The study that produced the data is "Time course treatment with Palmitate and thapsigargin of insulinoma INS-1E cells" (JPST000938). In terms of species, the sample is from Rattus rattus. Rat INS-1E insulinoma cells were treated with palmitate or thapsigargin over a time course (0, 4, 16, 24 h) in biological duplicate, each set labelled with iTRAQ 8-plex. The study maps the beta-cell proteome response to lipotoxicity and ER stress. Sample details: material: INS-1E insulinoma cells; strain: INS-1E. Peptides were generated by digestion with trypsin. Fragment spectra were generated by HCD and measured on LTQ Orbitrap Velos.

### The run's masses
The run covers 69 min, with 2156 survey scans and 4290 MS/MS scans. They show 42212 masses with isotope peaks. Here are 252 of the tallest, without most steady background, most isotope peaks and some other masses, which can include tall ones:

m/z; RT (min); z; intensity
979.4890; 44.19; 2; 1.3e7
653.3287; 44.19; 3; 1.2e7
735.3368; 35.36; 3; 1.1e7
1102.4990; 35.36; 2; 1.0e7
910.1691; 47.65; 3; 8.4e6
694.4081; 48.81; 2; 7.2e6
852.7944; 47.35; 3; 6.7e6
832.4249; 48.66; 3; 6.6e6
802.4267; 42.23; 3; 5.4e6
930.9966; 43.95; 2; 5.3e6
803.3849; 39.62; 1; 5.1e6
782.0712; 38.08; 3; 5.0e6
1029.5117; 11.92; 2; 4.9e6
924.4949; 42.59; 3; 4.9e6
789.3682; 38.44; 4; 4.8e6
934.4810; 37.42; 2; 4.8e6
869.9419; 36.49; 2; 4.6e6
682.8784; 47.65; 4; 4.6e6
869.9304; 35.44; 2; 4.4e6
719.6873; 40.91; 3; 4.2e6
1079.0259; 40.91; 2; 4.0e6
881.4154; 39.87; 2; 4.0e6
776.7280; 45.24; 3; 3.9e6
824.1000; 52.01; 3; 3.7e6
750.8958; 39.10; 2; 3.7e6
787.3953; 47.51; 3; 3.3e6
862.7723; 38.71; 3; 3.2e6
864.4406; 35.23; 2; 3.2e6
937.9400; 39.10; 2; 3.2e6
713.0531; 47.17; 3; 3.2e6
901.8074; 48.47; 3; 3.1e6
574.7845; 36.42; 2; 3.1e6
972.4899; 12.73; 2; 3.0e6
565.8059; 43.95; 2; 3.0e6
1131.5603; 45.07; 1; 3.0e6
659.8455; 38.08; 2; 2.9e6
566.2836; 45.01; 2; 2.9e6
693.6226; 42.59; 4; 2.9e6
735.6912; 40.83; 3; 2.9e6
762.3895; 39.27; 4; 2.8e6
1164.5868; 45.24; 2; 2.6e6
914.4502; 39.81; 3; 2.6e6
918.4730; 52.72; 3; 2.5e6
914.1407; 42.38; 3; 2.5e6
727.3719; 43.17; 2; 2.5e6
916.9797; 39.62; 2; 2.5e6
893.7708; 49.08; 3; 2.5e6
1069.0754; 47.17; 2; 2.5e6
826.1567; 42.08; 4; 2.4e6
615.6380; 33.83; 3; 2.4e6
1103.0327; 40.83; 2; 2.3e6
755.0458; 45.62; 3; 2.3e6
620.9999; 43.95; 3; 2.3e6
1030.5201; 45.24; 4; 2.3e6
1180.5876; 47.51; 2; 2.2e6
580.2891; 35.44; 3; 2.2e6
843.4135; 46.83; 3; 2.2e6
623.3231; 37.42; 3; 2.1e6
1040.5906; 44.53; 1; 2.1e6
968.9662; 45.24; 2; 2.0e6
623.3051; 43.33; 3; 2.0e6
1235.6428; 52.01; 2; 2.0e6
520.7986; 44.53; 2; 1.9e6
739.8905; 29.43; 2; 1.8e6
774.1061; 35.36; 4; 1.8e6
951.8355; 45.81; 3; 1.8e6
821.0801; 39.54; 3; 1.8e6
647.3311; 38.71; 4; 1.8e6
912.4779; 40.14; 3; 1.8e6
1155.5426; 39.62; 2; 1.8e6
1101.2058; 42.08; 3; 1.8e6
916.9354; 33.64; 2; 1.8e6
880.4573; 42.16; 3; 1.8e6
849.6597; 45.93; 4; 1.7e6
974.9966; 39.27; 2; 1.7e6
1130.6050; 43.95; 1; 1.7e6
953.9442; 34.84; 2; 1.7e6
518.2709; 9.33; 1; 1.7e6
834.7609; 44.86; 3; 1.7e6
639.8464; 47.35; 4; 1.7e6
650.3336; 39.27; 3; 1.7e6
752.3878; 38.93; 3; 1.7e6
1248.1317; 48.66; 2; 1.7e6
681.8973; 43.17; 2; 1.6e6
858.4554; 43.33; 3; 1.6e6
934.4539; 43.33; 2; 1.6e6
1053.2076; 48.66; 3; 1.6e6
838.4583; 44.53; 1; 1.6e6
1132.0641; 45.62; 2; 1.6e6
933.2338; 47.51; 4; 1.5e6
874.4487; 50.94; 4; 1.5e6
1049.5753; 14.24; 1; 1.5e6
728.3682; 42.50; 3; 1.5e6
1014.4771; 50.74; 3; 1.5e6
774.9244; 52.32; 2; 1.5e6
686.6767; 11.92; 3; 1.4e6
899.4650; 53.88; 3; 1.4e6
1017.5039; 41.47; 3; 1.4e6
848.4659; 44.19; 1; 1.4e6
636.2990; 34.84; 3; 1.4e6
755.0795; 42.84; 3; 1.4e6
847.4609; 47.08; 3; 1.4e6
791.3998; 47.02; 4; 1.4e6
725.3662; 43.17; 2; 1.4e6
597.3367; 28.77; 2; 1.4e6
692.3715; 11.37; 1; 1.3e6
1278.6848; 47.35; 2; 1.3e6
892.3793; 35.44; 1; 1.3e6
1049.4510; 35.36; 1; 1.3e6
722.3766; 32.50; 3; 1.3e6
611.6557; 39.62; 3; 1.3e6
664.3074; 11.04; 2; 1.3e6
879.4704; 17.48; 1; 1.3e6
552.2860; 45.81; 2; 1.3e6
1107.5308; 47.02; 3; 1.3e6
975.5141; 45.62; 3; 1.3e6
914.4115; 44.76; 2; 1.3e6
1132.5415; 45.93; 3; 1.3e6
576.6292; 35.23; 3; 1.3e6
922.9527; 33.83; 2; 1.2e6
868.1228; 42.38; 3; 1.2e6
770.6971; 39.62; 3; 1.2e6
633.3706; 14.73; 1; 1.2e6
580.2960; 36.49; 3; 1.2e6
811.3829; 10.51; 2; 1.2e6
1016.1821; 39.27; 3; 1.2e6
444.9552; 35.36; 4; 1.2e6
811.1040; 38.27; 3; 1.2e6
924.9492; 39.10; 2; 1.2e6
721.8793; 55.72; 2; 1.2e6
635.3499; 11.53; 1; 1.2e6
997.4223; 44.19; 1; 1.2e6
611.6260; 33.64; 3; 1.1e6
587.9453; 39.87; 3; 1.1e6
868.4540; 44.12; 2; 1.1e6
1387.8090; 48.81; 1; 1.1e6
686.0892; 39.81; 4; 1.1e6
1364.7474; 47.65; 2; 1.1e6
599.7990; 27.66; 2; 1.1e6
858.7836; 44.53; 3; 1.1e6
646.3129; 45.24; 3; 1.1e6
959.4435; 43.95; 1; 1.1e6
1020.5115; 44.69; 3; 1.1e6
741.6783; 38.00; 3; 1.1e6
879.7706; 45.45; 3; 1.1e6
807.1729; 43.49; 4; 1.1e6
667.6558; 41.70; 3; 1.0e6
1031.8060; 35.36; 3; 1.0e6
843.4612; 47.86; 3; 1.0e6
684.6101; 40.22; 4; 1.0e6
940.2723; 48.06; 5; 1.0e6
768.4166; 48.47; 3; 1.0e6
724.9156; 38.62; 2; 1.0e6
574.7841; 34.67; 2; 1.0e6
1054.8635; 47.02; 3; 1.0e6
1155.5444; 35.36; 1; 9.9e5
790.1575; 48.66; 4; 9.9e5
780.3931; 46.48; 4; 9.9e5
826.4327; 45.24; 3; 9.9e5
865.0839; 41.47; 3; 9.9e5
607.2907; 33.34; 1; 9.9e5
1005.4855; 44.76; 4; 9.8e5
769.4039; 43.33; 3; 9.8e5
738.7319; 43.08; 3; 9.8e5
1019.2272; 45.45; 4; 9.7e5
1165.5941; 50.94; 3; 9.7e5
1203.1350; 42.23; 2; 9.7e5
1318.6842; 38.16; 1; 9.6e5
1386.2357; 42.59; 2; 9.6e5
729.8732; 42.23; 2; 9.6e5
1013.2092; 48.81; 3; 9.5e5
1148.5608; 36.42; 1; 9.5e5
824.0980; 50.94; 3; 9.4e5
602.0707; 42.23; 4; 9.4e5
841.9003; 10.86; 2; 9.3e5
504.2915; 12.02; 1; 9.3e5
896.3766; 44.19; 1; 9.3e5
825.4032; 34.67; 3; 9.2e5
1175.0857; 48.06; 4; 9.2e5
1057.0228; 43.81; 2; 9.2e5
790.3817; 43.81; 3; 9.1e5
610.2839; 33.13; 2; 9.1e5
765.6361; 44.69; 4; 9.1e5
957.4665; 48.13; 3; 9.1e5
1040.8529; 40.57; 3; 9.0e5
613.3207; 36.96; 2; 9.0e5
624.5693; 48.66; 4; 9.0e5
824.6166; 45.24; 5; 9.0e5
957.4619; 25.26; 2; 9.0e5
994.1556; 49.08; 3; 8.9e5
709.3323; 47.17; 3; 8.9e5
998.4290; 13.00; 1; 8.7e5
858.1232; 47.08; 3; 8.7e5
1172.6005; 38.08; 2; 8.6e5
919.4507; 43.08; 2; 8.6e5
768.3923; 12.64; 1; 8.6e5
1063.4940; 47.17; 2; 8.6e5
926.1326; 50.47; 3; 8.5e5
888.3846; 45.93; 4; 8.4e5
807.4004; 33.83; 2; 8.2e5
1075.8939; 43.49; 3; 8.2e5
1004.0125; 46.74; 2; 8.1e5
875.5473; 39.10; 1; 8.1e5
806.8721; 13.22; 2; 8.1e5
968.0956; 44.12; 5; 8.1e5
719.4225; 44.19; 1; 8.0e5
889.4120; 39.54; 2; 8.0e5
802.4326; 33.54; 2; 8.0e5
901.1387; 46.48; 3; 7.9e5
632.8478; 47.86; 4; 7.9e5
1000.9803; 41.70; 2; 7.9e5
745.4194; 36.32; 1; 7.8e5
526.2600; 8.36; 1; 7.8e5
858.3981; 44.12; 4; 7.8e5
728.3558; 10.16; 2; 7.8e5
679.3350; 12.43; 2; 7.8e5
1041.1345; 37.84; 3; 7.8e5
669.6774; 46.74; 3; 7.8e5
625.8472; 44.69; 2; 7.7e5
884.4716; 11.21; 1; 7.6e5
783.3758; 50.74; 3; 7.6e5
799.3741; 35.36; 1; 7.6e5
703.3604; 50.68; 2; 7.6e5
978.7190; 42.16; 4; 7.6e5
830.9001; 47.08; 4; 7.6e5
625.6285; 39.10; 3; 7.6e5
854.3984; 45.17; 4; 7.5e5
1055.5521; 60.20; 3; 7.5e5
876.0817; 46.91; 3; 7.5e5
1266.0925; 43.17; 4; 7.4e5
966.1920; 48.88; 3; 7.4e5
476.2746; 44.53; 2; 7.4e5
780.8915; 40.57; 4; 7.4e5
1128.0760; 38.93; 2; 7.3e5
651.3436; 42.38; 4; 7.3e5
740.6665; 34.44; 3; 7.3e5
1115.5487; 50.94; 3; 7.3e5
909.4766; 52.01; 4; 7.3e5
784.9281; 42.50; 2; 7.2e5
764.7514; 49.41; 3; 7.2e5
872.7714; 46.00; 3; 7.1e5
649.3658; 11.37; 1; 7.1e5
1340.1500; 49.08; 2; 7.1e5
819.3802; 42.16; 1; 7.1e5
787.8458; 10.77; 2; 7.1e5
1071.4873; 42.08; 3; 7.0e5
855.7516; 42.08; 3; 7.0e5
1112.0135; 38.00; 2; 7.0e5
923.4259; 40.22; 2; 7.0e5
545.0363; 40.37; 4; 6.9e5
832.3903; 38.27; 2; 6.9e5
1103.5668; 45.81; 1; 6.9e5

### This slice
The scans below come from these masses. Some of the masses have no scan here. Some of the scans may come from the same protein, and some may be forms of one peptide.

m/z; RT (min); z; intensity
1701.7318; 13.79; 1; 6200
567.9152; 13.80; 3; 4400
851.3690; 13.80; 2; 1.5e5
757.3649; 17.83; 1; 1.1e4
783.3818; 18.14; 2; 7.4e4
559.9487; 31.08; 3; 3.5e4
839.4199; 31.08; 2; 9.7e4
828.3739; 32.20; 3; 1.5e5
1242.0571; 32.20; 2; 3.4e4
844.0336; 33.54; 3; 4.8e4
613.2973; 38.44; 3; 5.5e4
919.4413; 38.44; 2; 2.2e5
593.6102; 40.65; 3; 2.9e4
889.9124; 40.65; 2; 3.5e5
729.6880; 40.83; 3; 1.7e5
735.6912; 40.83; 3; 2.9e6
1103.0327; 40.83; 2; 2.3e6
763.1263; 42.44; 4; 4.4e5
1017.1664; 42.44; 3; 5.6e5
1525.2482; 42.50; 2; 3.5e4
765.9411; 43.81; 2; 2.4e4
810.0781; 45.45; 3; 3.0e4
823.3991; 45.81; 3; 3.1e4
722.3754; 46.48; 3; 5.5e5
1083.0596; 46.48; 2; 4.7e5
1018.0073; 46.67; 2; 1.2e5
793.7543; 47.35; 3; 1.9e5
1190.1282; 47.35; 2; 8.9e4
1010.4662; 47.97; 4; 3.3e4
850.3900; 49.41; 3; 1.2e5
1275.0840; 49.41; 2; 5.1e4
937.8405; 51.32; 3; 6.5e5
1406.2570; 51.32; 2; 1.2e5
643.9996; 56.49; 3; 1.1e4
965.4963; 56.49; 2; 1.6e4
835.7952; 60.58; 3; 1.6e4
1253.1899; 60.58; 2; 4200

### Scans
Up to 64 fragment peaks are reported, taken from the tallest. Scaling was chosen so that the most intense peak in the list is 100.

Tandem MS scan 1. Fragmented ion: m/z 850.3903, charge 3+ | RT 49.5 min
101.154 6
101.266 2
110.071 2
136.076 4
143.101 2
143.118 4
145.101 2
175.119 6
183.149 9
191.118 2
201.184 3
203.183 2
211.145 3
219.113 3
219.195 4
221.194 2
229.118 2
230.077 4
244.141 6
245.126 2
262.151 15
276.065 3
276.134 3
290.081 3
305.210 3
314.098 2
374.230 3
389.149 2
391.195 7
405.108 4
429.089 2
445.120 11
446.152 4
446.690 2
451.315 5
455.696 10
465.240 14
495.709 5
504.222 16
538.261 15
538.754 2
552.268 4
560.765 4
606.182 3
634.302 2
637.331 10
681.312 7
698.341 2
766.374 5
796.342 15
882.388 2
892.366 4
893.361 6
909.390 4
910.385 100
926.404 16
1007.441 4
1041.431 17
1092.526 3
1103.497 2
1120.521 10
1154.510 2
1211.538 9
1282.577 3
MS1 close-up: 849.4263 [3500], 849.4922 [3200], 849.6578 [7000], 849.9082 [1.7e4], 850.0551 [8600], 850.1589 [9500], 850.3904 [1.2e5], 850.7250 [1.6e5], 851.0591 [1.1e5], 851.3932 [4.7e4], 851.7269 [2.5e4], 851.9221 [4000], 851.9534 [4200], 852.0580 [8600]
Top candidate: (+304.21)-C(+57.02)SEDNPLFAGIDC(+57.02)EVFESR
Confidence: high
Could also be: nothing close
From: Sarcoplasmic/endoplasmic reticulum calcium ATPase 3 (Atp2a3, P18596, Rattus norvegicus)
Annotation: 175.119 y1; 183.149 int PL-CO; 191.118 int FA-CO; 211.145 int PL; 219.113 int FA; 229.118 int ID; 230.077 int DN; 244.141 y2-H2O; 245.126 y2-NH3; 262.151 y2; 276.065 int DC(+57.02); 276.134 int FAG; 290.081 int C(+57.02)E; 305.210 intact tag; 389.149 int IDC(+57.02); 391.195 y3; 405.108 int DC(+57.02)E; 446.152 int SEDN; 465.240 b1; 538.261 y4; 552.268 b2; 637.331 y5; 681.312 b3; 766.374 y6; 796.342 b4; 882.388 a5; 892.366 b5-H2O; 893.361 b5-NH3; 910.385 b5; 926.404 y7; 1007.441 b6; 1041.431 y8; 1092.526 a7; 1103.497 b7-NH3; 1120.521 b7; 1154.510 y9; 1211.538 y10; 1282.577 y11

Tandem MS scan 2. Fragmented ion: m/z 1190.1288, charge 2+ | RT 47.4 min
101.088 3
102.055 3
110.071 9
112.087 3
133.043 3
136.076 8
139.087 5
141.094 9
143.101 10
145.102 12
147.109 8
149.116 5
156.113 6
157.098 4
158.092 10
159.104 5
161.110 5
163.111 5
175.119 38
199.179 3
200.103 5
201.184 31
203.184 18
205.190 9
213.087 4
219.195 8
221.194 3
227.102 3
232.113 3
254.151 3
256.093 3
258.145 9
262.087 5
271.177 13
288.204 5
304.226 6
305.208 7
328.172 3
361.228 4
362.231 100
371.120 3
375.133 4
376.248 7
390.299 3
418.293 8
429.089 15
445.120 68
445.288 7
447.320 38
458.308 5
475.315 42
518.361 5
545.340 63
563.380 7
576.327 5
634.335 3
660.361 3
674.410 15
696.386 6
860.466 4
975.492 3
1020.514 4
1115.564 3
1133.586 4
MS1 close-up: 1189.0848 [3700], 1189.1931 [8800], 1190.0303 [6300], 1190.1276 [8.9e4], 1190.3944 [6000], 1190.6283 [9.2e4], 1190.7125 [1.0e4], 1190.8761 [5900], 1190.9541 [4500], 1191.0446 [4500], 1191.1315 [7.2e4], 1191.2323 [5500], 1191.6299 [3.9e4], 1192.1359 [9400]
Top candidate: (+304.21)-GLAQADDGTLITC(+57.02)VDSGILR
Confidence: high
Could also be: nothing close
From: Testis expressed 54 (Wdr74, B0BNI2, Rattus norvegicus)
Annotation: 112.087 immonium R-NH3; 133.043 immonium C(cam); 158.092 y1-NH3; 175.119 y1; 200.103 int AQ; 258.145 int SGI; 262.087 int TC(+57.02); 271.177 y2-NH3; 288.204 y2; 305.208 intact tag; 362.231 b1; 375.133 int C(+57.02)VD; 447.320 a2; 458.308 y4; 475.315 b2; 518.361 a3; 545.340 y5; 660.361 y6; 674.410 b4; 860.466 b6; 975.492 b7; 1020.514 y9; 1115.564 b9-H2O; 1133.586 b9

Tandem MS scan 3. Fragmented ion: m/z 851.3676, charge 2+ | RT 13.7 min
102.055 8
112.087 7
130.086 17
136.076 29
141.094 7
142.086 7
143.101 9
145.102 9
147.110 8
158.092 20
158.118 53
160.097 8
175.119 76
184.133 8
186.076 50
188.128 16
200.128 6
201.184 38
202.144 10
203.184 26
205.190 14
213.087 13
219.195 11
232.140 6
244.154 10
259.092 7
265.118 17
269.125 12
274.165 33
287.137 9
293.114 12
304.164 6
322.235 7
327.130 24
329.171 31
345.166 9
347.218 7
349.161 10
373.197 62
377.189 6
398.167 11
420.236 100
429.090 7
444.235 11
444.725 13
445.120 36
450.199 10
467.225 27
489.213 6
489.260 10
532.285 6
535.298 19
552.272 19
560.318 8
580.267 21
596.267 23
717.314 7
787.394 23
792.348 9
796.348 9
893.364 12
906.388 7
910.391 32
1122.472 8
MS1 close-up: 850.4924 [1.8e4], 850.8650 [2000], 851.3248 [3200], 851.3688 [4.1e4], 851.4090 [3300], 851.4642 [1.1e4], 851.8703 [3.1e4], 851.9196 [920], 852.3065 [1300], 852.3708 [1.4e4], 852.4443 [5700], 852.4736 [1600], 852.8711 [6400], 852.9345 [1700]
Top candidate: (+304.21)-DC(+57.02)PDNAEEYER
Confidence: high
Could also be: nothing close
From: Cytoplasmic FMR1-interacting protein (Cyfip1, A0ABK0LKV3, Rattus norvegicus)
Annotation: 102.055 immonium E; 112.087 immonium R-NH3; 136.076 immonium Y; 158.092 y1-NH3; 175.119 y1; 287.137 y2-NH3; 304.164 y2; 327.130 int PDN; 398.167 int PDNA; 420.236 b1; 450.199 y3-NH3; 467.225 y3; 552.272 a2; 580.267 b2; 596.267 y4; 792.348 b4; 796.348 y6; 893.364 y7-NH3; 906.388 b5; 910.391 y7; 1122.472 y9

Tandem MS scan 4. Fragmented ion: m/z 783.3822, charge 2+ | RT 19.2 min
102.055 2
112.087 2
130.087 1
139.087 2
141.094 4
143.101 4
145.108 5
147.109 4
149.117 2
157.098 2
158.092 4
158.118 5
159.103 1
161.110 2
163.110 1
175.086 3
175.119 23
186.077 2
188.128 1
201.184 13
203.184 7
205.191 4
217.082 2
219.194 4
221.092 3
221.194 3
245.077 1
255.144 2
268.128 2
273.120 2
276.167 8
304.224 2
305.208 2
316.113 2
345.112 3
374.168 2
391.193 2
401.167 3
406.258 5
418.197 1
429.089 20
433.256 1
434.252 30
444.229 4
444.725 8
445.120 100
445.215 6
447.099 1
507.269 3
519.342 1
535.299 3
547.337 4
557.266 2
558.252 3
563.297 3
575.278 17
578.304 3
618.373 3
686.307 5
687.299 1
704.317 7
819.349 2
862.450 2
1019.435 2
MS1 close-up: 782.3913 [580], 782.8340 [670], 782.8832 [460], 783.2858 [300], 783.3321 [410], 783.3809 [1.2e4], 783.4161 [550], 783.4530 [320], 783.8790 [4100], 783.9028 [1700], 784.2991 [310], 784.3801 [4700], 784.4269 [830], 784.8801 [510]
Top candidate: (+304.21)-ELAEDEPSTDR
Confidence: high
Could also be: nothing close
From: Hepatoma-derived growth factor-related protein 2 (Hdgfl2, Q925G1, Rattus norvegicus)
Annotation: 102.055 immonium E; 112.087 immonium R-NH3; 158.092 y1-NH3; 175.119 y1; 273.120 y2-NH3; 305.208 intact tag; 316.113 int AED; 374.168 y3-NH3; 391.193 y3; 401.167 y7-H2O 2+; 406.258 a1; 434.252 b1; 519.342 a2; 547.337 b2; 557.266 y5-H2O; 558.252 y5-NH3; 575.278 y5; 618.373 b3; 686.307 y6-H2O; 687.299 y6-NH3; 704.317 y6; 819.349 y7; 862.450 b5; 1019.435 y9

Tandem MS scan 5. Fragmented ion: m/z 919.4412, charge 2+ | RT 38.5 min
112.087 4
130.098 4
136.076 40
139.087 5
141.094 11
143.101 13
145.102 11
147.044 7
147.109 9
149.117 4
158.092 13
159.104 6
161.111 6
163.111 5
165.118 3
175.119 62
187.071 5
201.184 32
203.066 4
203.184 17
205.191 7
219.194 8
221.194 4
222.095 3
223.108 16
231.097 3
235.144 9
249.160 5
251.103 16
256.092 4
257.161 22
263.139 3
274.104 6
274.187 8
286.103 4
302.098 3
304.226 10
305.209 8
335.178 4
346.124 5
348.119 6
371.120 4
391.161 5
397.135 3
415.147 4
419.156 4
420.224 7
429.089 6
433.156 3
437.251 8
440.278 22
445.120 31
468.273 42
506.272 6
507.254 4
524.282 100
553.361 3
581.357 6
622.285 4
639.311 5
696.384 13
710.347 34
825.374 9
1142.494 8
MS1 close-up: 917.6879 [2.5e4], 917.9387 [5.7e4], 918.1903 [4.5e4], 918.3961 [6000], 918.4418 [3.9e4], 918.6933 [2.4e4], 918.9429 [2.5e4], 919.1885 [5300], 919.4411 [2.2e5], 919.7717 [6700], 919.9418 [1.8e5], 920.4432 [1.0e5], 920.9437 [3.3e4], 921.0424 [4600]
Top candidate: (+304.21)-YLDSTEDADSYVR
Confidence: high
Could also be: nothing close
From: Sprouty-related, EVH1 domain-containing protein 2 (Spred2, Q3C2P8, Rattus norvegicus)
Annotation: 112.087 immonium R-NH3; 136.076 immonium Y; 158.092 y1-NH3; 175.119 y1; 187.071 int DA; 203.066 int DS; 223.108 int SY-CO; 231.097 int TE; 235.144 int YV-CO; 251.103 int SY; 256.092 int ADS-H2O; 257.161 y2-NH3; 263.139 int YV; 274.104 int ADS; 274.187 y2; 302.098 int DAD; 305.209 intact tag; 346.124 int TED; 420.224 y3-NH3; 433.156 int DSTE; 437.251 y3; 440.278 a1; 468.273 b1; 506.272 y4-H2O; 507.254 y4-NH3; 524.282 y4; 553.361 a2; 581.357 b2; 622.285 y5-NH3; 639.311 y5; 696.384 b3; 710.347 y6; 825.374 y7; 1142.494 y10

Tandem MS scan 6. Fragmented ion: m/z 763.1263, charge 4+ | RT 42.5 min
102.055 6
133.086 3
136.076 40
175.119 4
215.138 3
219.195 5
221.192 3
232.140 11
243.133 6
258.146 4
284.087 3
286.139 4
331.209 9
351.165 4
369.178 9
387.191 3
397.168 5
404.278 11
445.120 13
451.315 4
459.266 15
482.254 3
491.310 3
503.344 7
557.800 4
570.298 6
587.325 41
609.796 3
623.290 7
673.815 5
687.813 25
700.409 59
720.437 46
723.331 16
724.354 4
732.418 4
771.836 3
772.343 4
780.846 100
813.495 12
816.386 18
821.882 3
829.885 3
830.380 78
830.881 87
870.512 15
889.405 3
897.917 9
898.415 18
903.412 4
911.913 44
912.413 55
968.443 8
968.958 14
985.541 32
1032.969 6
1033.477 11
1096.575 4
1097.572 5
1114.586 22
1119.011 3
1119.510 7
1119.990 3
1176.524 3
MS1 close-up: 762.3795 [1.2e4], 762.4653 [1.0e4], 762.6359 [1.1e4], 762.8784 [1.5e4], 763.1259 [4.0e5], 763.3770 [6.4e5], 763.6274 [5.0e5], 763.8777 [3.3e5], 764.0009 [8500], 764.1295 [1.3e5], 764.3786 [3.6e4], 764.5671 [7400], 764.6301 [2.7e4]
Top candidate: (+304.21)-VVNDDC(+57.02)THEADVYIEN(+0.98)GIIQQVGR
Confidence: high
Could also be: nothing close
From: Dihydropyrimidinase-related protein 5 (Dpysl5, Q9JHU0, Rattus norvegicus)
Annotation: 102.055 immonium E; 136.076 immonium Y; 175.119 y1; 215.138 int IE-CO; 232.140 y2; 243.133 int IE; 286.139 int ADV; 331.209 y3; 404.278 b1; 459.266 y4; 503.344 b2; 557.800 y10 2+; 570.298 y5-NH3; 587.325 y5; 623.290 b8 2+; 687.813 b9 2+; 700.409 y6; 723.331 b10 2+; 732.418 b4; 771.836 b11-H2O 2+; 772.343 b11-NH3 2+; 780.846 b11 2+; 813.495 y7; 830.380 b12 2+; 830.881 b12 2+ 13C; 870.512 y8; 903.412 b13-NH3 2+; 911.913 b13 2+; 912.413 b13 2+ 13C; 968.443 b14 2+; 968.958 b14 2+ 13C; 985.541 y9; 1032.969 b15 2+; 1033.477 b15 2+ 13C; 1096.575 y10-H2O; 1097.572 y10-NH3; 1114.586 y10; 1119.011 b17 2+; 1119.510 b17 2+ 13C

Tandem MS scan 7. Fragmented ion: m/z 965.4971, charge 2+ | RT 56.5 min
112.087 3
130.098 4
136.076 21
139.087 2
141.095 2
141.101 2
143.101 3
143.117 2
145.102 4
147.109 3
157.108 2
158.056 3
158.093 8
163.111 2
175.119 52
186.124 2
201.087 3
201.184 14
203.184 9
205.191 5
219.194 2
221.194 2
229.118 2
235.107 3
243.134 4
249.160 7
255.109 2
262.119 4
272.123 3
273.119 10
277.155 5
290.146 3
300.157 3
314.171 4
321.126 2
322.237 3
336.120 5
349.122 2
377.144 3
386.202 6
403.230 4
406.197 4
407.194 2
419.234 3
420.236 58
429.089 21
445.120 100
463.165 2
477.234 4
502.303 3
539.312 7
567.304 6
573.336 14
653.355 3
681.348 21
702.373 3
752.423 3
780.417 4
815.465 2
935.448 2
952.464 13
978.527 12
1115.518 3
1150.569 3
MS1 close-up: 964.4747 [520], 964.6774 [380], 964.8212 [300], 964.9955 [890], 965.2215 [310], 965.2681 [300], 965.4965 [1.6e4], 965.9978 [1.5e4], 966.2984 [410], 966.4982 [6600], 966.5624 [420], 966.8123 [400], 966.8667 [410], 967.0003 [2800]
Top candidate: (+304.21)-DFNVGDYIEAVLDR
Confidence: high
Could also be: nothing close
From: Glycogen phosphorylase, brain form (Pygb, P53534, Rattus norvegicus)
Annotation: 112.087 immonium R-NH3; 136.076 immonium Y; 157.108 y1-H2O; 158.093 y1-NH3; 175.119 y1; 201.087 int EA; 229.118 int LD; 243.134 int IE; 249.160 int YI-CO; 262.119 int FN; 272.123 int VGD; 273.119 y2-NH3; 277.155 int YI; 290.146 y2; 300.157 int EAV; 314.171 int IEA; 336.120 int GDY; 386.202 y3-NH3; 403.230 y3; 406.197 int YIE; 407.194 int YIE 13C; 420.236 b1; 477.234 int YIEA; 502.303 y4; 539.312 a2; 567.304 b2; 573.336 y5; 653.355 a3; 681.348 b3; 702.373 y6; 752.423 a4; 780.417 b4; 815.465 y7; 935.448 b6-NH3; 952.464 b6; 978.527 y8; 1115.518 b7; 1150.569 y10

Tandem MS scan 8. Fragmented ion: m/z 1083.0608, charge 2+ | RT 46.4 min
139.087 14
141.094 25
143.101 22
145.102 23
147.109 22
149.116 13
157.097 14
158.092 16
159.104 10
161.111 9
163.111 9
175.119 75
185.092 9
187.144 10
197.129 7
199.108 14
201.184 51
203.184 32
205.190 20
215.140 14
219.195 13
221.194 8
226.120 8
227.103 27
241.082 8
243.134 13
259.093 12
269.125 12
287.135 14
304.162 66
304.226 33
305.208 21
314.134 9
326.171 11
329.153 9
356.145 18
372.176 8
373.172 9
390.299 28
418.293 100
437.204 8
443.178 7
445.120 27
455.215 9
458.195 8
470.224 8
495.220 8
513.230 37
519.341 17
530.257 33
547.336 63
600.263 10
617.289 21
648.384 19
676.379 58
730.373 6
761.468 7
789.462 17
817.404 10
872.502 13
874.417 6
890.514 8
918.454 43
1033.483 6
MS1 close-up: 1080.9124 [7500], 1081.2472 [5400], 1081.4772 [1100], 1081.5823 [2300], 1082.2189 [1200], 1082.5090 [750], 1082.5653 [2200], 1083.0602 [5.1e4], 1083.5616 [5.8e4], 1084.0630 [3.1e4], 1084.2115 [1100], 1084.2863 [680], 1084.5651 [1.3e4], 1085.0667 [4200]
Top candidate: (+304.21)-LEELTLEDTSISPEER
Confidence: high
Could also be: nothing close
From: N(alpha)-acetyltransferase 25, NatB auxiliary subunit (Naa25, A0A0G2K9Q3, Rattus norvegicus)
Annotation: 157.097 int SP-CO; 158.092 y1-NH3; 175.119 y1; 185.092 int SP; 187.144 int LT-CO; 197.129 int LT-H2O; 199.108 int PE-CO; 215.140 int LT; 227.103 int PE; 241.082 int EE-H2O; 243.134 int EL; 259.093 int EE; 287.135 y2-NH3; 304.162 y2; 305.208 intact tag; 314.134 int SPE; 356.145 int PEE; 372.176 int EEL; 390.299 a1; 418.293 b1; 443.178 int SPEE; 513.230 y4-NH3; 519.341 a2; 530.257 y4; 547.336 b2; 600.263 y5-NH3; 617.289 y5; 648.384 a3; 676.379 b3; 730.373 y6; 761.468 a4; 789.462 b4; 817.404 y7; 872.502 b5-H2O; 874.417 y15 2+; 890.514 b5; 918.454 y8; 1033.483 y9

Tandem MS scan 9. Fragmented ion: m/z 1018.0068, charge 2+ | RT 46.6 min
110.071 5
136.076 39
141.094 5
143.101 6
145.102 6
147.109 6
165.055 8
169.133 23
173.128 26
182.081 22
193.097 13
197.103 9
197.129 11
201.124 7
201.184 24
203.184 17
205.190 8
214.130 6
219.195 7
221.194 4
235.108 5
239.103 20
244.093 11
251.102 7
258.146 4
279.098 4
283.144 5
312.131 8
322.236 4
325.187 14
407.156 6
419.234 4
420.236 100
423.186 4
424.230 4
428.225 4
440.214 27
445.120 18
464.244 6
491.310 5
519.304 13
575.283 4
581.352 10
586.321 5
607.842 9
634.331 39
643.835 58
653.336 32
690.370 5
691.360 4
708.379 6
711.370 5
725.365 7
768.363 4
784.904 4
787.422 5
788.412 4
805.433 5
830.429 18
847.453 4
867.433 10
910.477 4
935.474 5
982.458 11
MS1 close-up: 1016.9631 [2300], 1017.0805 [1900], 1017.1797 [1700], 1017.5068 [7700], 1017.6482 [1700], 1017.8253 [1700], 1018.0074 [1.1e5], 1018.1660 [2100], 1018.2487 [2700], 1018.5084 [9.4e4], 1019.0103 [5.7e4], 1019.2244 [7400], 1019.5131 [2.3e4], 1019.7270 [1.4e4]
Top candidate: unknown

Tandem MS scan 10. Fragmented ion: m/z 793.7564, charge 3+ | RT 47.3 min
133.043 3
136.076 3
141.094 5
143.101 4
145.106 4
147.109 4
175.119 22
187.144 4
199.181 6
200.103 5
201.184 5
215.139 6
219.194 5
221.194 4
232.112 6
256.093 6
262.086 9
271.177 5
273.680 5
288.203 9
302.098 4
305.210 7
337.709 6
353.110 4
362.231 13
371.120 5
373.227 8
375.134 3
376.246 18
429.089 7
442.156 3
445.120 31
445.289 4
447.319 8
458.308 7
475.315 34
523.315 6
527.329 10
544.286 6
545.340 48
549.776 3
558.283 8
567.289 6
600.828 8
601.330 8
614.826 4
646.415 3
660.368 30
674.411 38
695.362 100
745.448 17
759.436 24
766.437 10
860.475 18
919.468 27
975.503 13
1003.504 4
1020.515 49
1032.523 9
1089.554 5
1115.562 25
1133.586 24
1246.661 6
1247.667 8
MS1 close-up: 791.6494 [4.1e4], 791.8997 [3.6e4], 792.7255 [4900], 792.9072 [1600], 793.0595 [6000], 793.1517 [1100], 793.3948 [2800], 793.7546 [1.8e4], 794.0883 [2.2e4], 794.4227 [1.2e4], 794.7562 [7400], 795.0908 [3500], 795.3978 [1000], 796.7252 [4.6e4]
Same neutral mass as scan 2, in a different charge state and at about the same time. Shared peaks include scan 2's b7, b9, y1, y2, y4, y5, y6 and y9.
Top candidate: (+304.21)-GLAQADDGTLITC(+57.02)VDSGILR
Confidence: high
Could also be: nothing close
From: Testis expressed 54 (Wdr74, B0BNI2, Rattus norvegicus)
Annotation: 133.043 immonium C(cam); 175.119 y1; 187.144 int TL-CO; 200.103 int AQ; 215.139 int TL; 262.086 int TC(+57.02); 271.177 y2-NH3; 288.203 y2; 302.098 int ADD; 305.210 intact tag; 362.231 b1; 375.134 int C(+57.02)VD; 447.319 a2; 458.308 y4; 475.315 b2; 527.329 y5-H2O; 545.340 y5; 646.415 a4; 660.368 y6; 674.411 b4; 745.448 b5; 759.436 y7; 860.475 b6; 919.468 y8; 975.503 b7; 1020.515 y9; 1032.523 b8; 1115.562 b9-H2O; 1133.586 b9; 1246.661 b10; 1247.667 b10 13C

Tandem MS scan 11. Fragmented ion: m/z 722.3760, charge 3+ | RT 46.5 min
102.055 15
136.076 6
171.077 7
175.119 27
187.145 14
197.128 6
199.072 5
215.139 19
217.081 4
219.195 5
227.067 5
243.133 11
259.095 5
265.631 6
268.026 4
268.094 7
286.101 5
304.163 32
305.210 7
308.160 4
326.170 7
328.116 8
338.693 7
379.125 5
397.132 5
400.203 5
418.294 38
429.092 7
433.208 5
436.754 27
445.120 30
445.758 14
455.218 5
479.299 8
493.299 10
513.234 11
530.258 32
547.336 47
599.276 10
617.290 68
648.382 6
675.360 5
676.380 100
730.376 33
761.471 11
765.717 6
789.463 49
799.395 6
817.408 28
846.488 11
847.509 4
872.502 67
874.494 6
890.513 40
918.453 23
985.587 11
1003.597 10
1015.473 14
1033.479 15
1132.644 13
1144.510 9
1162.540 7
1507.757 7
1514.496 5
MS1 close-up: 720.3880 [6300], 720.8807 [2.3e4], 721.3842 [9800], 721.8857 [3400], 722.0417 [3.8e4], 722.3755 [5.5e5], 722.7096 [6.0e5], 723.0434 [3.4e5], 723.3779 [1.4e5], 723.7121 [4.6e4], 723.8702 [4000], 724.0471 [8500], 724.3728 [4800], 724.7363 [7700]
The same neutral mass as scan 8, at another charge and at about the same time. The peaks in common include that scan's y1, y2, y4, y5, y6, y7, y8 and y9.
Top candidate: (+304.21)-LEELTLEDTSISPEER
Confidence: high
Could also be: nothing close
From: N(alpha)-acetyltransferase 25, NatB auxiliary subunit (Naa25, A0A0G2K9Q3, Rattus norvegicus)
Annotation: 102.055 immonium E; 175.119 y1; 187.145 int LT-CO; 197.128 int LT-H2O; 199.072 int DT-H2O; 215.139 int LT; 217.081 int DT; 243.133 int EL; 259.095 int EE; 265.631 y4 2+; 304.163 y2; 305.210 intact tag; 400.203 y7-H2O 2+; 418.294 b1; 433.208 y3; 513.234 y4-NH3; 530.258 y4; 547.336 b2; 599.276 y5-H2O; 617.290 y5; 648.382 a3; 676.380 b3; 730.376 y6; 761.471 a4; 789.463 b4; 799.395 y7-H2O; 817.408 y7; 872.502 b5-H2O; 890.513 b5; 918.453 y8; 985.587 b6-H2O; 1003.597 b6; 1015.473 y9-H2O; 1033.479 y9; 1132.644 b7; 1144.510 y10-H2O; 1162.540 y10

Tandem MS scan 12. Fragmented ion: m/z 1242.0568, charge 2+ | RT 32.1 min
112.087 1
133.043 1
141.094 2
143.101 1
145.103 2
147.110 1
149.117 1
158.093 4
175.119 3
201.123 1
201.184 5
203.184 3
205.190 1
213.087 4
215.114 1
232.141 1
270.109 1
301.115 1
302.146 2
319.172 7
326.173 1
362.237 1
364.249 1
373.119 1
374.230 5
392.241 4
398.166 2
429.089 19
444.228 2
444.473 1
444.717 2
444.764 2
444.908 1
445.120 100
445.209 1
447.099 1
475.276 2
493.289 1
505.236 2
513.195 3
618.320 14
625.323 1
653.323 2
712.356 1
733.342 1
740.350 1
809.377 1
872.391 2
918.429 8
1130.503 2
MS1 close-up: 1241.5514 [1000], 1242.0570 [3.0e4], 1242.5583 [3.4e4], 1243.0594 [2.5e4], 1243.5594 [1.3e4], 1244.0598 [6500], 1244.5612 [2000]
Top candidate: (+304.21)-STC(+57.02)SC(+57.02)PDLQPN(+0.98)GQDLGESGR
Confidence: fairly high
Could also be: nothing close
From: Nardilysin (Nrdc, P47245, Rattus norvegicus)
Annotation: 112.087 immonium R-NH3; 133.043 immonium C(cam); 158.093 y1-NH3; 175.119 y1; 215.114 y2-NH3; 232.141 y2; 270.109 int PN(+0.98)G; 301.115 int N(+0.98)GQ; 302.146 y3-NH3; 319.172 y3; 326.173 int PDL; 364.249 a1; 373.119 int C(+57.02)PD; 392.241 b1; 398.166 int QPN(+0.98)G; 475.276 b2-H2O; 493.289 b2; 505.236 y5; 513.195 int PN(+0.98)GQD; 618.320 y6; 625.323 a3; 653.323 b3; 712.356 a4; 733.342 y7; 740.350 b4; 872.391 y16 2+; 918.429 y9; 1130.503 y11

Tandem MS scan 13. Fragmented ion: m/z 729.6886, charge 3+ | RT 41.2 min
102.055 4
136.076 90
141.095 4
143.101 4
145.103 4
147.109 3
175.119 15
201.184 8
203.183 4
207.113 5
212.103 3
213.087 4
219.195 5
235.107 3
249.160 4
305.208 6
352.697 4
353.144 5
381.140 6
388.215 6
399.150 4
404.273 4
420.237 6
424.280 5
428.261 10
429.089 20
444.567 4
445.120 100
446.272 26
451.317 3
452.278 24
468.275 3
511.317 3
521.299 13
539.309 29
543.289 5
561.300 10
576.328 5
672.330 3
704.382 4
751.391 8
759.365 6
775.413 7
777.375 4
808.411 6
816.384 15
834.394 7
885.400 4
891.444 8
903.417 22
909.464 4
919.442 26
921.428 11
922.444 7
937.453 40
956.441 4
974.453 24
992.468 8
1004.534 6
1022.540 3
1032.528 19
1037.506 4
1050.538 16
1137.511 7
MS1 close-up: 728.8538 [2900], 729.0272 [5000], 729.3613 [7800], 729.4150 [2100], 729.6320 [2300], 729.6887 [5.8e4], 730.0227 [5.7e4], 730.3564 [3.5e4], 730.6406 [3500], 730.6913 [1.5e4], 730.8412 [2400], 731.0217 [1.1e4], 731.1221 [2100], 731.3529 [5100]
Top candidate: unidentified

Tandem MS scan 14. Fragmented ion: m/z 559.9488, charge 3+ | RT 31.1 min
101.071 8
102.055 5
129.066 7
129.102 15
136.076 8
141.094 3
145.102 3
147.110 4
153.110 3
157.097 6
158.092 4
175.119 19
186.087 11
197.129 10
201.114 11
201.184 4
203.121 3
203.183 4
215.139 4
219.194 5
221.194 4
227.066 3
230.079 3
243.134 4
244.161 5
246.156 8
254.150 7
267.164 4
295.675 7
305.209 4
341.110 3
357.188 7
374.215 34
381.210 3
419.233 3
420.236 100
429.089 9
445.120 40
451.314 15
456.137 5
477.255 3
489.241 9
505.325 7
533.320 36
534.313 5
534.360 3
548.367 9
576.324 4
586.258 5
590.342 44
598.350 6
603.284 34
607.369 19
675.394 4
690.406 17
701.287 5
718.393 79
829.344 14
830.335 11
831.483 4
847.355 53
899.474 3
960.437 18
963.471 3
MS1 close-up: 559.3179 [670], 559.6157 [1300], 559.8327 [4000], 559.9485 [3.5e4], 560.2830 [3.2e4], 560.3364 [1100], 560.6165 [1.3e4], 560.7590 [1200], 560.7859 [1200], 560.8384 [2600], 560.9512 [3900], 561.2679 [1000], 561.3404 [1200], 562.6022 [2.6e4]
Top candidate: (+304.21)-DLGQIEDNDQAR
Confidence: high
Could also be: nothing close
From: Disco-interacting protein 2 homolog C (Dip2c, D3ZZB0, Rattus norvegicus)
Annotation: 101.071 immonium Q; 102.055 immonium E; 158.092 y1-NH3; 175.119 y1; 186.087 int GQ; 215.139 int IE-CO; 230.079 int DN; 243.134 int IE; 246.156 y2; 305.209 intact tag; 357.188 y3-NH3; 374.215 y3; 420.236 b1; 489.241 y4; 505.325 a2; 533.320 b2; 586.258 y5-NH3; 590.342 b3; 603.284 y5; 701.287 y6-NH3; 829.344 y7-H2O; 830.335 y7-NH3; 831.483 b5; 847.355 y7; 960.437 y8

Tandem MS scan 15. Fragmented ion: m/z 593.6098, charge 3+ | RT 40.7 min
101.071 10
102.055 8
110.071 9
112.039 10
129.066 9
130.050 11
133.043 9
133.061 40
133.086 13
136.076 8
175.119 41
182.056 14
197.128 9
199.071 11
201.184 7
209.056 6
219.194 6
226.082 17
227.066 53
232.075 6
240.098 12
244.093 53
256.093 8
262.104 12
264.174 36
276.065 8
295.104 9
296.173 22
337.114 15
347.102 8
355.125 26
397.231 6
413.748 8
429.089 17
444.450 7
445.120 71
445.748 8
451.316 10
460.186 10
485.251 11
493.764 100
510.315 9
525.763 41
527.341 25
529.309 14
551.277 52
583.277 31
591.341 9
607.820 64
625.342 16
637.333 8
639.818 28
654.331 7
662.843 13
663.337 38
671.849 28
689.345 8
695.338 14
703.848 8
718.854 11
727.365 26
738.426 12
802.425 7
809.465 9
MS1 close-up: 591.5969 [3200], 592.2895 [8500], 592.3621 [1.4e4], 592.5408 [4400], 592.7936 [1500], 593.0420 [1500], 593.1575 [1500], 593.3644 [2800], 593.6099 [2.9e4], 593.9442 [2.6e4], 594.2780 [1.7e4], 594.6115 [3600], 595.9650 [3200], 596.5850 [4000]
Top candidate: (+42.01)-SDQQLDC(+57.02)ALDLM(+15.99)RR
Confidence: fairly high
Could also be: nothing close
From: F-actin-capping protein subunit beta (Capzb, Q5XI32, Rattus norvegicus)
Annotation: 101.071 immonium Q; 102.055 a1; 130.050 b1; 133.043 immonium C(cam); 175.119 y1; 227.066 b2-H2O; 264.174 y4-CH4SO 2+; 296.173 y4 2+; 347.102 int DC(+57.02)A; 355.125 b3-H2O; 413.748 y7-CH4SO 2+; 445.748 y7 2+; 460.186 int LDC(+57.02)A; 493.764 y8-CH4SO 2+; 525.763 y8 2+; 527.341 y4-CH4SO; 551.277 y9-CH4SO 2+; 583.277 y9 2+; 591.341 y4; 607.820 y10-CH4SO 2+; 639.818 y10 2+; 671.849 y11-CH4SO 2+; 689.345 y5-NH3; 695.338 y11-NH3 2+; 703.848 y11 2+; 802.425 y6-NH3

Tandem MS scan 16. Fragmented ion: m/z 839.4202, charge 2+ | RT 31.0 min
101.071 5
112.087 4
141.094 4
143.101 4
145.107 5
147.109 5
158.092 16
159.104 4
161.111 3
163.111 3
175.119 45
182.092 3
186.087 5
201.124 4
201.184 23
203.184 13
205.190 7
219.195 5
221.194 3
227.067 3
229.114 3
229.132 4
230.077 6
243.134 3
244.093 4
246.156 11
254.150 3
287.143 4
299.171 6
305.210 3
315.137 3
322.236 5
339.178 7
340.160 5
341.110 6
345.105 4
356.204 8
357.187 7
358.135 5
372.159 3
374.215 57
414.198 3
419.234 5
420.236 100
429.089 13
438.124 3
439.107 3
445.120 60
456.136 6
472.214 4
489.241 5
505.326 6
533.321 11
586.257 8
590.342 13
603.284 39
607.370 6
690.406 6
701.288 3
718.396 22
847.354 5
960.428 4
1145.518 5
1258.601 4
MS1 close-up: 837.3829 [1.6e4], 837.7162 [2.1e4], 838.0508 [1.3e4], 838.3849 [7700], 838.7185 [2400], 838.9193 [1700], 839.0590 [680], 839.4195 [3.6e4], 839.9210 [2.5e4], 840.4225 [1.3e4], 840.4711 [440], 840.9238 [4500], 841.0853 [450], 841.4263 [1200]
The same neutral mass as scan 14, in a different charge state and at about the same time. Shared peaks include that scan's b2, b3, y1, y2, y3, y4, y5 and y7.
Top candidate: (+304.21)-DLGQIEDNDQAR
Confidence: high
Could also be: nothing close
From: Disco-interacting protein 2 homolog C (Dip2c, D3ZZB0, Rattus norvegicus)
Annotation: 101.071 immonium Q; 112.087 immonium R-NH3; 158.092 y1-NH3; 175.119 y1; 186.087 int GQ; 229.132 y2-NH3; 230.077 int DN; 243.134 int IE; 244.093 int DQ; 246.156 y2; 299.171 int LGQ; 305.210 intact tag; 345.105 int DND; 356.204 y3-H2O; 357.187 y3-NH3; 358.135 int NDQ; 374.215 y3; 420.236 b1; 472.214 y4-NH3; 489.241 y4; 505.326 a2; 533.321 b2; 586.257 y5-NH3; 590.342 b3; 603.284 y5; 701.288 y6-NH3; 847.354 y7; 1145.518 y10; 1258.601 y11

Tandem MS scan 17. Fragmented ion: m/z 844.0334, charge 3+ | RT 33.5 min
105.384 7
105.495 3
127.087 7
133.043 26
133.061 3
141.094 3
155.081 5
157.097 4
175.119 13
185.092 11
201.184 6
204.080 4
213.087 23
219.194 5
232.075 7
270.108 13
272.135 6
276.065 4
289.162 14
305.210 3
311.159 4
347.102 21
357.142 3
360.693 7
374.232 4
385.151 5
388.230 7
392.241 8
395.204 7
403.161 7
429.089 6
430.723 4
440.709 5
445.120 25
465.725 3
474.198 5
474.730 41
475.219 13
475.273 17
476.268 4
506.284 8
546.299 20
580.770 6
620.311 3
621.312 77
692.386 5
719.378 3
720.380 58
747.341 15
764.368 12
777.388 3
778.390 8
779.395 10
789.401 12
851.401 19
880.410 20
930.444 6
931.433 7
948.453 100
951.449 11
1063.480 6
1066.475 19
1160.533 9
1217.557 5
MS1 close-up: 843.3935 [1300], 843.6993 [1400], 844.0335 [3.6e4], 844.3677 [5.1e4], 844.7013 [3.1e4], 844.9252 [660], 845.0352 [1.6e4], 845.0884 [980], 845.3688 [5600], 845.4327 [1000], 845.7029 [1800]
Top candidate: (+304.21)-SNDVC(+57.02)ADC(+57.02)SGPDPSW(+31.99)ASVNR
Confidence: fairly high
Could also be: nothing close
From: ARF GTPase-activating protein GIT2 (Git2, Q66H91, Rattus norvegicus)
Annotation: 127.087 int GP-CO; 133.043 immonium C(cam); 155.081 int GP; 157.097 int PS-CO; 175.119 y1; 185.092 int PS; 204.080 int C(+57.02)A-CO; 213.087 int PD; 232.075 int C(+57.02)A; 270.108 int GPD; 272.135 y2-NH3; 276.065 int DC(+57.02); 289.162 y2; 305.210 intact tag; 347.102 int C(+57.02)AD; 357.142 int SGPD; 385.151 int PSW(+31.99)-H2O; 388.230 y3; 392.241 b1; 403.161 int PSW(+31.99); 465.725 y8-H2O 2+; 474.198 int PSW(+31.99)A; 474.730 y8 2+; 506.284 b2; 546.299 y5; 580.770 y10 2+; 621.312 b3; 692.386 a4; 720.380 b4; 747.341 y6-NH3; 764.368 y6; 851.401 y7; 880.410 b5; 930.444 y8-H2O; 931.433 y8-NH3; 948.453 y8; 951.449 b6; 1063.480 y9; 1066.475 b7; 1160.533 y10; 1217.557 y11

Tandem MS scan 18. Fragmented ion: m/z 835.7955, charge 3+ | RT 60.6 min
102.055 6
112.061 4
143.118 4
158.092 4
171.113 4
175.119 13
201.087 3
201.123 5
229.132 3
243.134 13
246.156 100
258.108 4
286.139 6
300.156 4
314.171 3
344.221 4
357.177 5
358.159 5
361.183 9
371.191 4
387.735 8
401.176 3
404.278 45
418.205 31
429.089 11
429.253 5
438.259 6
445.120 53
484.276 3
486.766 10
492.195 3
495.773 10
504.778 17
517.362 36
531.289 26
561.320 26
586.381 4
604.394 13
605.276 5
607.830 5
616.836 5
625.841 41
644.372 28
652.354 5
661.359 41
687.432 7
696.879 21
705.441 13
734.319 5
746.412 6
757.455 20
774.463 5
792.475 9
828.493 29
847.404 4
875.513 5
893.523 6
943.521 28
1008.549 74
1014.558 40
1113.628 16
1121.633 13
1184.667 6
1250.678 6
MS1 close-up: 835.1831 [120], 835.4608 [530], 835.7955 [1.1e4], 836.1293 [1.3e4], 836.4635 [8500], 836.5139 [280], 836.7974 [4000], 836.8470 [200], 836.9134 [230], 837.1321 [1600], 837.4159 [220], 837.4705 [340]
Top candidate: (+304.21)-VLSTSTDLEAAVADALLLGDAR
Confidence: high
Could also be: nothing close
From: Cytoplasmic linker associated protein 1 (Clasp1, F1LNQ9, Rattus norvegicus)
Annotation: 102.055 immonium E; 143.118 int AV-CO; 158.092 y1-NH3; 171.113 int AV; 175.119 y1; 201.087 int EA; 201.123 int LS; 229.132 y2-NH3; 243.134 int LE; 246.156 y2; 258.108 int ADA; 286.139 int VAD; 300.156 int DAL; 314.171 int LEA; 357.177 int AVAD; 358.159 int DLE; 361.183 y3; 371.191 int EAAV; 401.176 y4-NH3; 404.278 b1; 418.205 y4; 517.362 b2; 531.289 y5; 586.381 b3-H2O; 604.394 b3; 644.372 y6; 687.432 b4-H2O; 705.441 b4; 757.455 y7; 774.463 b5-H2O; 792.475 b5; 828.493 y8; 875.513 b6-H2O; 893.523 b6; 943.521 y9; 1008.549 b7; 1014.558 y10; 1113.628 y11; 1121.633 b8; 1184.667 y12; 1250.678 b9

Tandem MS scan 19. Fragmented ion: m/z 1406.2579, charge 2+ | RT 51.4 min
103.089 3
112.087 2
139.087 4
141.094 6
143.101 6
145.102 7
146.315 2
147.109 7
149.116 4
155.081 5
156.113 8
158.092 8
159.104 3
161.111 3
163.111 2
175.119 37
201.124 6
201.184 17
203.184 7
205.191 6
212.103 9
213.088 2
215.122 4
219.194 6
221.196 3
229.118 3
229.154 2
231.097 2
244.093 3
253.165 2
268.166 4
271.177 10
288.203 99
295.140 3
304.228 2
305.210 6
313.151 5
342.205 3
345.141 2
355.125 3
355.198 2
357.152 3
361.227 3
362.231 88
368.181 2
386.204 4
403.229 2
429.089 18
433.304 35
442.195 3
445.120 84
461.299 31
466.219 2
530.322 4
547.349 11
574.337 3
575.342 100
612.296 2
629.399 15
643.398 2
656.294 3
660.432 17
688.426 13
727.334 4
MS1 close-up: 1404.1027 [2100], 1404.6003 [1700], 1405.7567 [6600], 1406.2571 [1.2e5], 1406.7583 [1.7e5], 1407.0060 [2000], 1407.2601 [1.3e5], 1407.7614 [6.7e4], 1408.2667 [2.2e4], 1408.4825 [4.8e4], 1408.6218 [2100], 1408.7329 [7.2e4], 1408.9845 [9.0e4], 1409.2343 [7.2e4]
Top candidate: (+304.21)-GVNLPNTEVDLPGLSEQDLLDLR
Confidence: fairly high
Could also be: nothing close
From: Pyruvate kinase PKLR (Pklr, P12928, Rattus norvegicus)
Annotation: 112.087 immonium R-NH3; 155.081 int PG; 158.092 y1-NH3; 175.119 y1; 201.124 int LS; 212.103 int PN; 213.088 int TE-H2O; 229.118 int EV; 231.097 int TE; 244.093 int QD; 268.166 int LPG; 271.177 y2-NH3; 288.203 y2; 295.140 int PNT-H2O; 305.210 intact tag; 313.151 int PNT; 342.205 int DLL; 345.141 int NTE; 355.198 int PGLS; 362.231 b1; 386.204 y3-NH3; 403.229 y3; 433.304 a2; 442.195 int PNTE; 461.299 b2; 547.349 a3; 575.342 b3; 612.296 int PGLSEQ; 629.399 y5; 656.294 int PNTEVD; 660.432 a4; 688.426 b4

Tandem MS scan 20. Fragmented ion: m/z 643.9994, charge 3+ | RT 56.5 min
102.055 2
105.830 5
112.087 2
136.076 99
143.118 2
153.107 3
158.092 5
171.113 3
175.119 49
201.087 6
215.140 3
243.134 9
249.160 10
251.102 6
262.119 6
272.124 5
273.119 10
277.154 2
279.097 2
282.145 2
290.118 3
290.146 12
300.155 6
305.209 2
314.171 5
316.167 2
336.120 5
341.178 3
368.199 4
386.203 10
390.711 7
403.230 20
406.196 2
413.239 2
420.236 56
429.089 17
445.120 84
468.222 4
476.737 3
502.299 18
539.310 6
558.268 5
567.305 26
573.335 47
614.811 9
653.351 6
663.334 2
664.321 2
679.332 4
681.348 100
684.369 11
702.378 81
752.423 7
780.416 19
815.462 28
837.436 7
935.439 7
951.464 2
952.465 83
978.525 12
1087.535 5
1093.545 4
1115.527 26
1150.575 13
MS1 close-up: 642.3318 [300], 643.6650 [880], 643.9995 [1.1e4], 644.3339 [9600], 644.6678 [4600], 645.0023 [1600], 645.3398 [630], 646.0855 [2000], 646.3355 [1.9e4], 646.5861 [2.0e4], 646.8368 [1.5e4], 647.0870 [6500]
The same neutral mass as scan 7, in a different charge state and at about the same time. Shared peaks include scan 7's y2, y3, y4, y5, y6, y7, y8 and y10.
Top candidate: (+304.21)-DFNVGDYIEAVLDR
Confidence: high
Could also be: nothing close
From: Glycogen phosphorylase, brain form (Pygb, P53534, Rattus norvegicus)
Annotation: 102.055 immonium E; 112.087 immonium R-NH3; 136.076 immonium Y; 143.118 int AV-CO; 158.092 y1-NH3; 171.113 int AV; 175.119 y1; 201.087 int EA; 215.140 int IE-CO; 243.134 int IE; 249.160 int YI-CO; 251.102 int DY-CO; 262.119 int FN; 272.124 int VGD; 273.119 y2-NH3; 277.154 int YI; 279.097 int DY; 282.145 int EAV-H2O; 290.146 y2; 300.155 int EAV; 305.209 intact tag; 314.171 int IEA; 336.120 int GDY; 386.203 y3-NH3; 403.230 y3; 406.196 int YIE; 413.239 int IEAV; 420.236 b1; 502.299 y4; 539.310 a2; 567.305 b2; 573.335 y5; 653.351 a3; 663.334 b3-H2O; 664.321 b3-NH3; 681.348 b3; 684.369 y6-H2O; 702.378 y6; 752.423 a4; 780.416 b4; 815.462 y7; 837.436 b5; 935.439 b6-NH3; 952.465 b6; 978.525 y8; 1087.535 a7; 1093.545 y9; 1115.527 b7; 1150.575 y10

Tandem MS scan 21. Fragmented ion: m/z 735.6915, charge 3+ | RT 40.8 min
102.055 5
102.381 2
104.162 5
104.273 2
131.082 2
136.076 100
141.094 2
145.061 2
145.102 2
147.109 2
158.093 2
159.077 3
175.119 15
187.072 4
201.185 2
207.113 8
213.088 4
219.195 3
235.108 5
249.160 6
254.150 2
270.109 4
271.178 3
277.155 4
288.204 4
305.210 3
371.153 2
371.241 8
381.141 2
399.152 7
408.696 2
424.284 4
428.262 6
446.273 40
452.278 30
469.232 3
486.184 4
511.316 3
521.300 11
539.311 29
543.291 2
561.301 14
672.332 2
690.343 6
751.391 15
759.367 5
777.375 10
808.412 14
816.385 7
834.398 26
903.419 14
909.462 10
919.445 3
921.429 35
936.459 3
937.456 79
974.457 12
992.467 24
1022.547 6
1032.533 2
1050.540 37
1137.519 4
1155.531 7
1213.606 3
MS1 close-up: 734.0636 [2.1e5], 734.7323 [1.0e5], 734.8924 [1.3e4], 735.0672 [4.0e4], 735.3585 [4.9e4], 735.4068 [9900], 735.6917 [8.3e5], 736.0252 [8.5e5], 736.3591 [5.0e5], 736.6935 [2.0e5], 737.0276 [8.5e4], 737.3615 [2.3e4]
Top candidate: (+304.21)-FSPDGELYASGSEDGTLR
Confidence: high
Could also be: nothing close
From: Serine-threonine kinase receptor-associated protein (Strap, Q5XIG8, Rattus norvegicus)
Annotation: 102.055 immonium E; 131.082 int AS-CO; 136.076 immonium Y; 145.061 int SG; 158.093 y1-NH3; 159.077 int AS; 175.119 y1; 187.072 int GE; 207.113 int YA-CO; 213.088 int PD; 235.108 int YA; 249.160 int LY-CO; 270.109 int PDG; 271.178 y2-NH3; 277.155 int LY; 288.204 y2; 305.210 intact tag; 371.241 y3-H2O; 399.152 int PDGE; 408.696 y8-H2O 2+; 424.284 a1; 428.262 y4-H2O; 446.273 y4; 452.278 b1; 511.316 a2; 521.300 b2-H2O; 539.311 b2; 543.291 y5-H2O; 561.301 y5; 672.332 y6-H2O; 690.343 y6; 751.391 b4; 759.367 y7-H2O; 777.375 y7; 808.412 b5; 816.385 y8-H2O; 834.398 y8; 903.419 y9-H2O; 909.462 a6; 919.445 b6-H2O; 921.429 y9; 937.456 b6; 974.457 y10-H2O; 992.467 y10; 1022.547 a7; 1032.533 b7-H2O; 1050.540 b7; 1137.519 y11-H2O; 1155.531 y11; 1213.606 b8

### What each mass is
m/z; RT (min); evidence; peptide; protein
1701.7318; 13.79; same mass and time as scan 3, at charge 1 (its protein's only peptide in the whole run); (+304.21)-DC(+57.02)PDNAEEYER; Cyfip1 (rests on one peptide)
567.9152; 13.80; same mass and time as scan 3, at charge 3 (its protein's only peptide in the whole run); (+304.21)-DC(+57.02)PDNAEEYER; Cyfip1 (rests on one peptide)
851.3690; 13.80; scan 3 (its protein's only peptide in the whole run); (+304.21)-DC(+57.02)PDNAEEYER; Cyfip1 (rests on one peptide)
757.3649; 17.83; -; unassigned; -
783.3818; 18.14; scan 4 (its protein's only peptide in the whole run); (+304.21)-ELAEDEPSTDR; Hdgfl2 (rests on one peptide)
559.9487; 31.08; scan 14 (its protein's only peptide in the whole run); (+304.21)-DLGQIEDNDQAR; Dip2c (rests on one peptide)
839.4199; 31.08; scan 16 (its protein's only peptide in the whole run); (+304.21)-DLGQIEDNDQAR; Dip2c (rests on one peptide)
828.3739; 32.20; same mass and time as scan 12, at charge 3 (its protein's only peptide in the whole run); (+304.21)-STC(+57.02)SC(+57.02)PDLQPN(+0.98)GQDLGESGR; Nrdc (rests on one peptide)
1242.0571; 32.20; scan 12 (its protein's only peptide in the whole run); (+304.21)-STC(+57.02)SC(+57.02)PDLQPN(+0.98)GQDLGESGR; Nrdc (rests on one peptide)
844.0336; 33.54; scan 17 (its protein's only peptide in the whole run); (+304.21)-SNDVC(+57.02)ADC(+57.02)SGPDPSW(+31.99)ASVNR; Git2 (rests on one peptide)
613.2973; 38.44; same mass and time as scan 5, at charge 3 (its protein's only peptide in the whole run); (+304.21)-YLDSTEDADSYVR; Spred2 (rests on one peptide)
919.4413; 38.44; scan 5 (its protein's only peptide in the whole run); (+304.21)-YLDSTEDADSYVR; Spred2 (rests on one peptide)
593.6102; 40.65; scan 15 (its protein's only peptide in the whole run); (+42.01)-SDQQLDC(+57.02)ALDLM(+15.99)RR; Capzb (rests on one peptide)
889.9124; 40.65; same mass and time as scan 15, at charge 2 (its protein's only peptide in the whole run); (+42.01)-SDQQLDC(+57.02)ALDLM(+15.99)RR; Capzb (rests on one peptide)
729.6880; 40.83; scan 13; unassigned; -
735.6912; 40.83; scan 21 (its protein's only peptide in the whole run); (+304.21)-FSPDGELYASGSEDGTLR; Strap (rests on one peptide)
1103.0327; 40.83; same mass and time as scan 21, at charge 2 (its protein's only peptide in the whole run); (+304.21)-FSPDGELYASGSEDGTLR; Strap (rests on one peptide)
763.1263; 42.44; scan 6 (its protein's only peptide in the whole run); (+304.21)-VVNDDC(+57.02)THEADVYIEN(+0.98)GIIQQVGR; Dpysl5 (rests on one peptide)
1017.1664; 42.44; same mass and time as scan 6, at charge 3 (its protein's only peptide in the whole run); (+304.21)-VVNDDC(+57.02)THEADVYIEN(+0.98)GIIQQVGR; Dpysl5 (rests on one peptide)
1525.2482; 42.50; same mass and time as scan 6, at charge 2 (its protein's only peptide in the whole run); (+304.21)-VVNDDC(+57.02)THEADVYIEN(+0.98)GIIQQVGR; Dpysl5 (rests on one peptide)
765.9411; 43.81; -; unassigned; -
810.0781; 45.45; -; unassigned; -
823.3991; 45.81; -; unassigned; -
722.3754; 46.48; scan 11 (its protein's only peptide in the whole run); (+304.21)-LEELTLEDTSISPEER; Naa25 (rests on one peptide)
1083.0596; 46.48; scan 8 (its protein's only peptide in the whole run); (+304.21)-LEELTLEDTSISPEER; Naa25 (rests on one peptide)
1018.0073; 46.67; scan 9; unassigned; -
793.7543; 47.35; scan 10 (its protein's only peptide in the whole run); (+304.21)-GLAQADDGTLITC(+57.02)VDSGILR; Wdr74 (rests on one peptide)
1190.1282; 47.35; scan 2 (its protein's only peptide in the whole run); (+304.21)-GLAQADDGTLITC(+57.02)VDSGILR; Wdr74 (rests on one peptide)
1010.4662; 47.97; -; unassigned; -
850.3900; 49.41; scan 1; (+304.21)-C(+57.02)SEDNPLFAGIDC(+57.02)EVFESR; Atp2a3
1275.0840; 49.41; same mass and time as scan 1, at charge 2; (+304.21)-C(+57.02)SEDNPLFAGIDC(+57.02)EVFESR; Atp2a3
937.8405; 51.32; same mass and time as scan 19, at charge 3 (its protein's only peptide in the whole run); (+304.21)-GVNLPNTEVDLPGLSEQDLLDLR; Pklr (rests on one peptide)
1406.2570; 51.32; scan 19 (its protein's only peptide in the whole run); (+304.21)-GVNLPNTEVDLPGLSEQDLLDLR; Pklr (rests on one peptide)
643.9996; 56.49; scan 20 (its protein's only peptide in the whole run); (+304.21)-DFNVGDYIEAVLDR; Pygb (rests on one peptide)
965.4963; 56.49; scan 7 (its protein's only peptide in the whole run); (+304.21)-DFNVGDYIEAVLDR; Pygb (rests on one peptide)
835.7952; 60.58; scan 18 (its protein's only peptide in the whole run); (+304.21)-VLSTSTDLEAAVADALLLGDAR; Clasp1 (rests on one peptide)
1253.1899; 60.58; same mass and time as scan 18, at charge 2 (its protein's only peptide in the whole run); (+304.21)-VLSTSTDLEAAVADALLLGDAR; Clasp1 (rests on one peptide)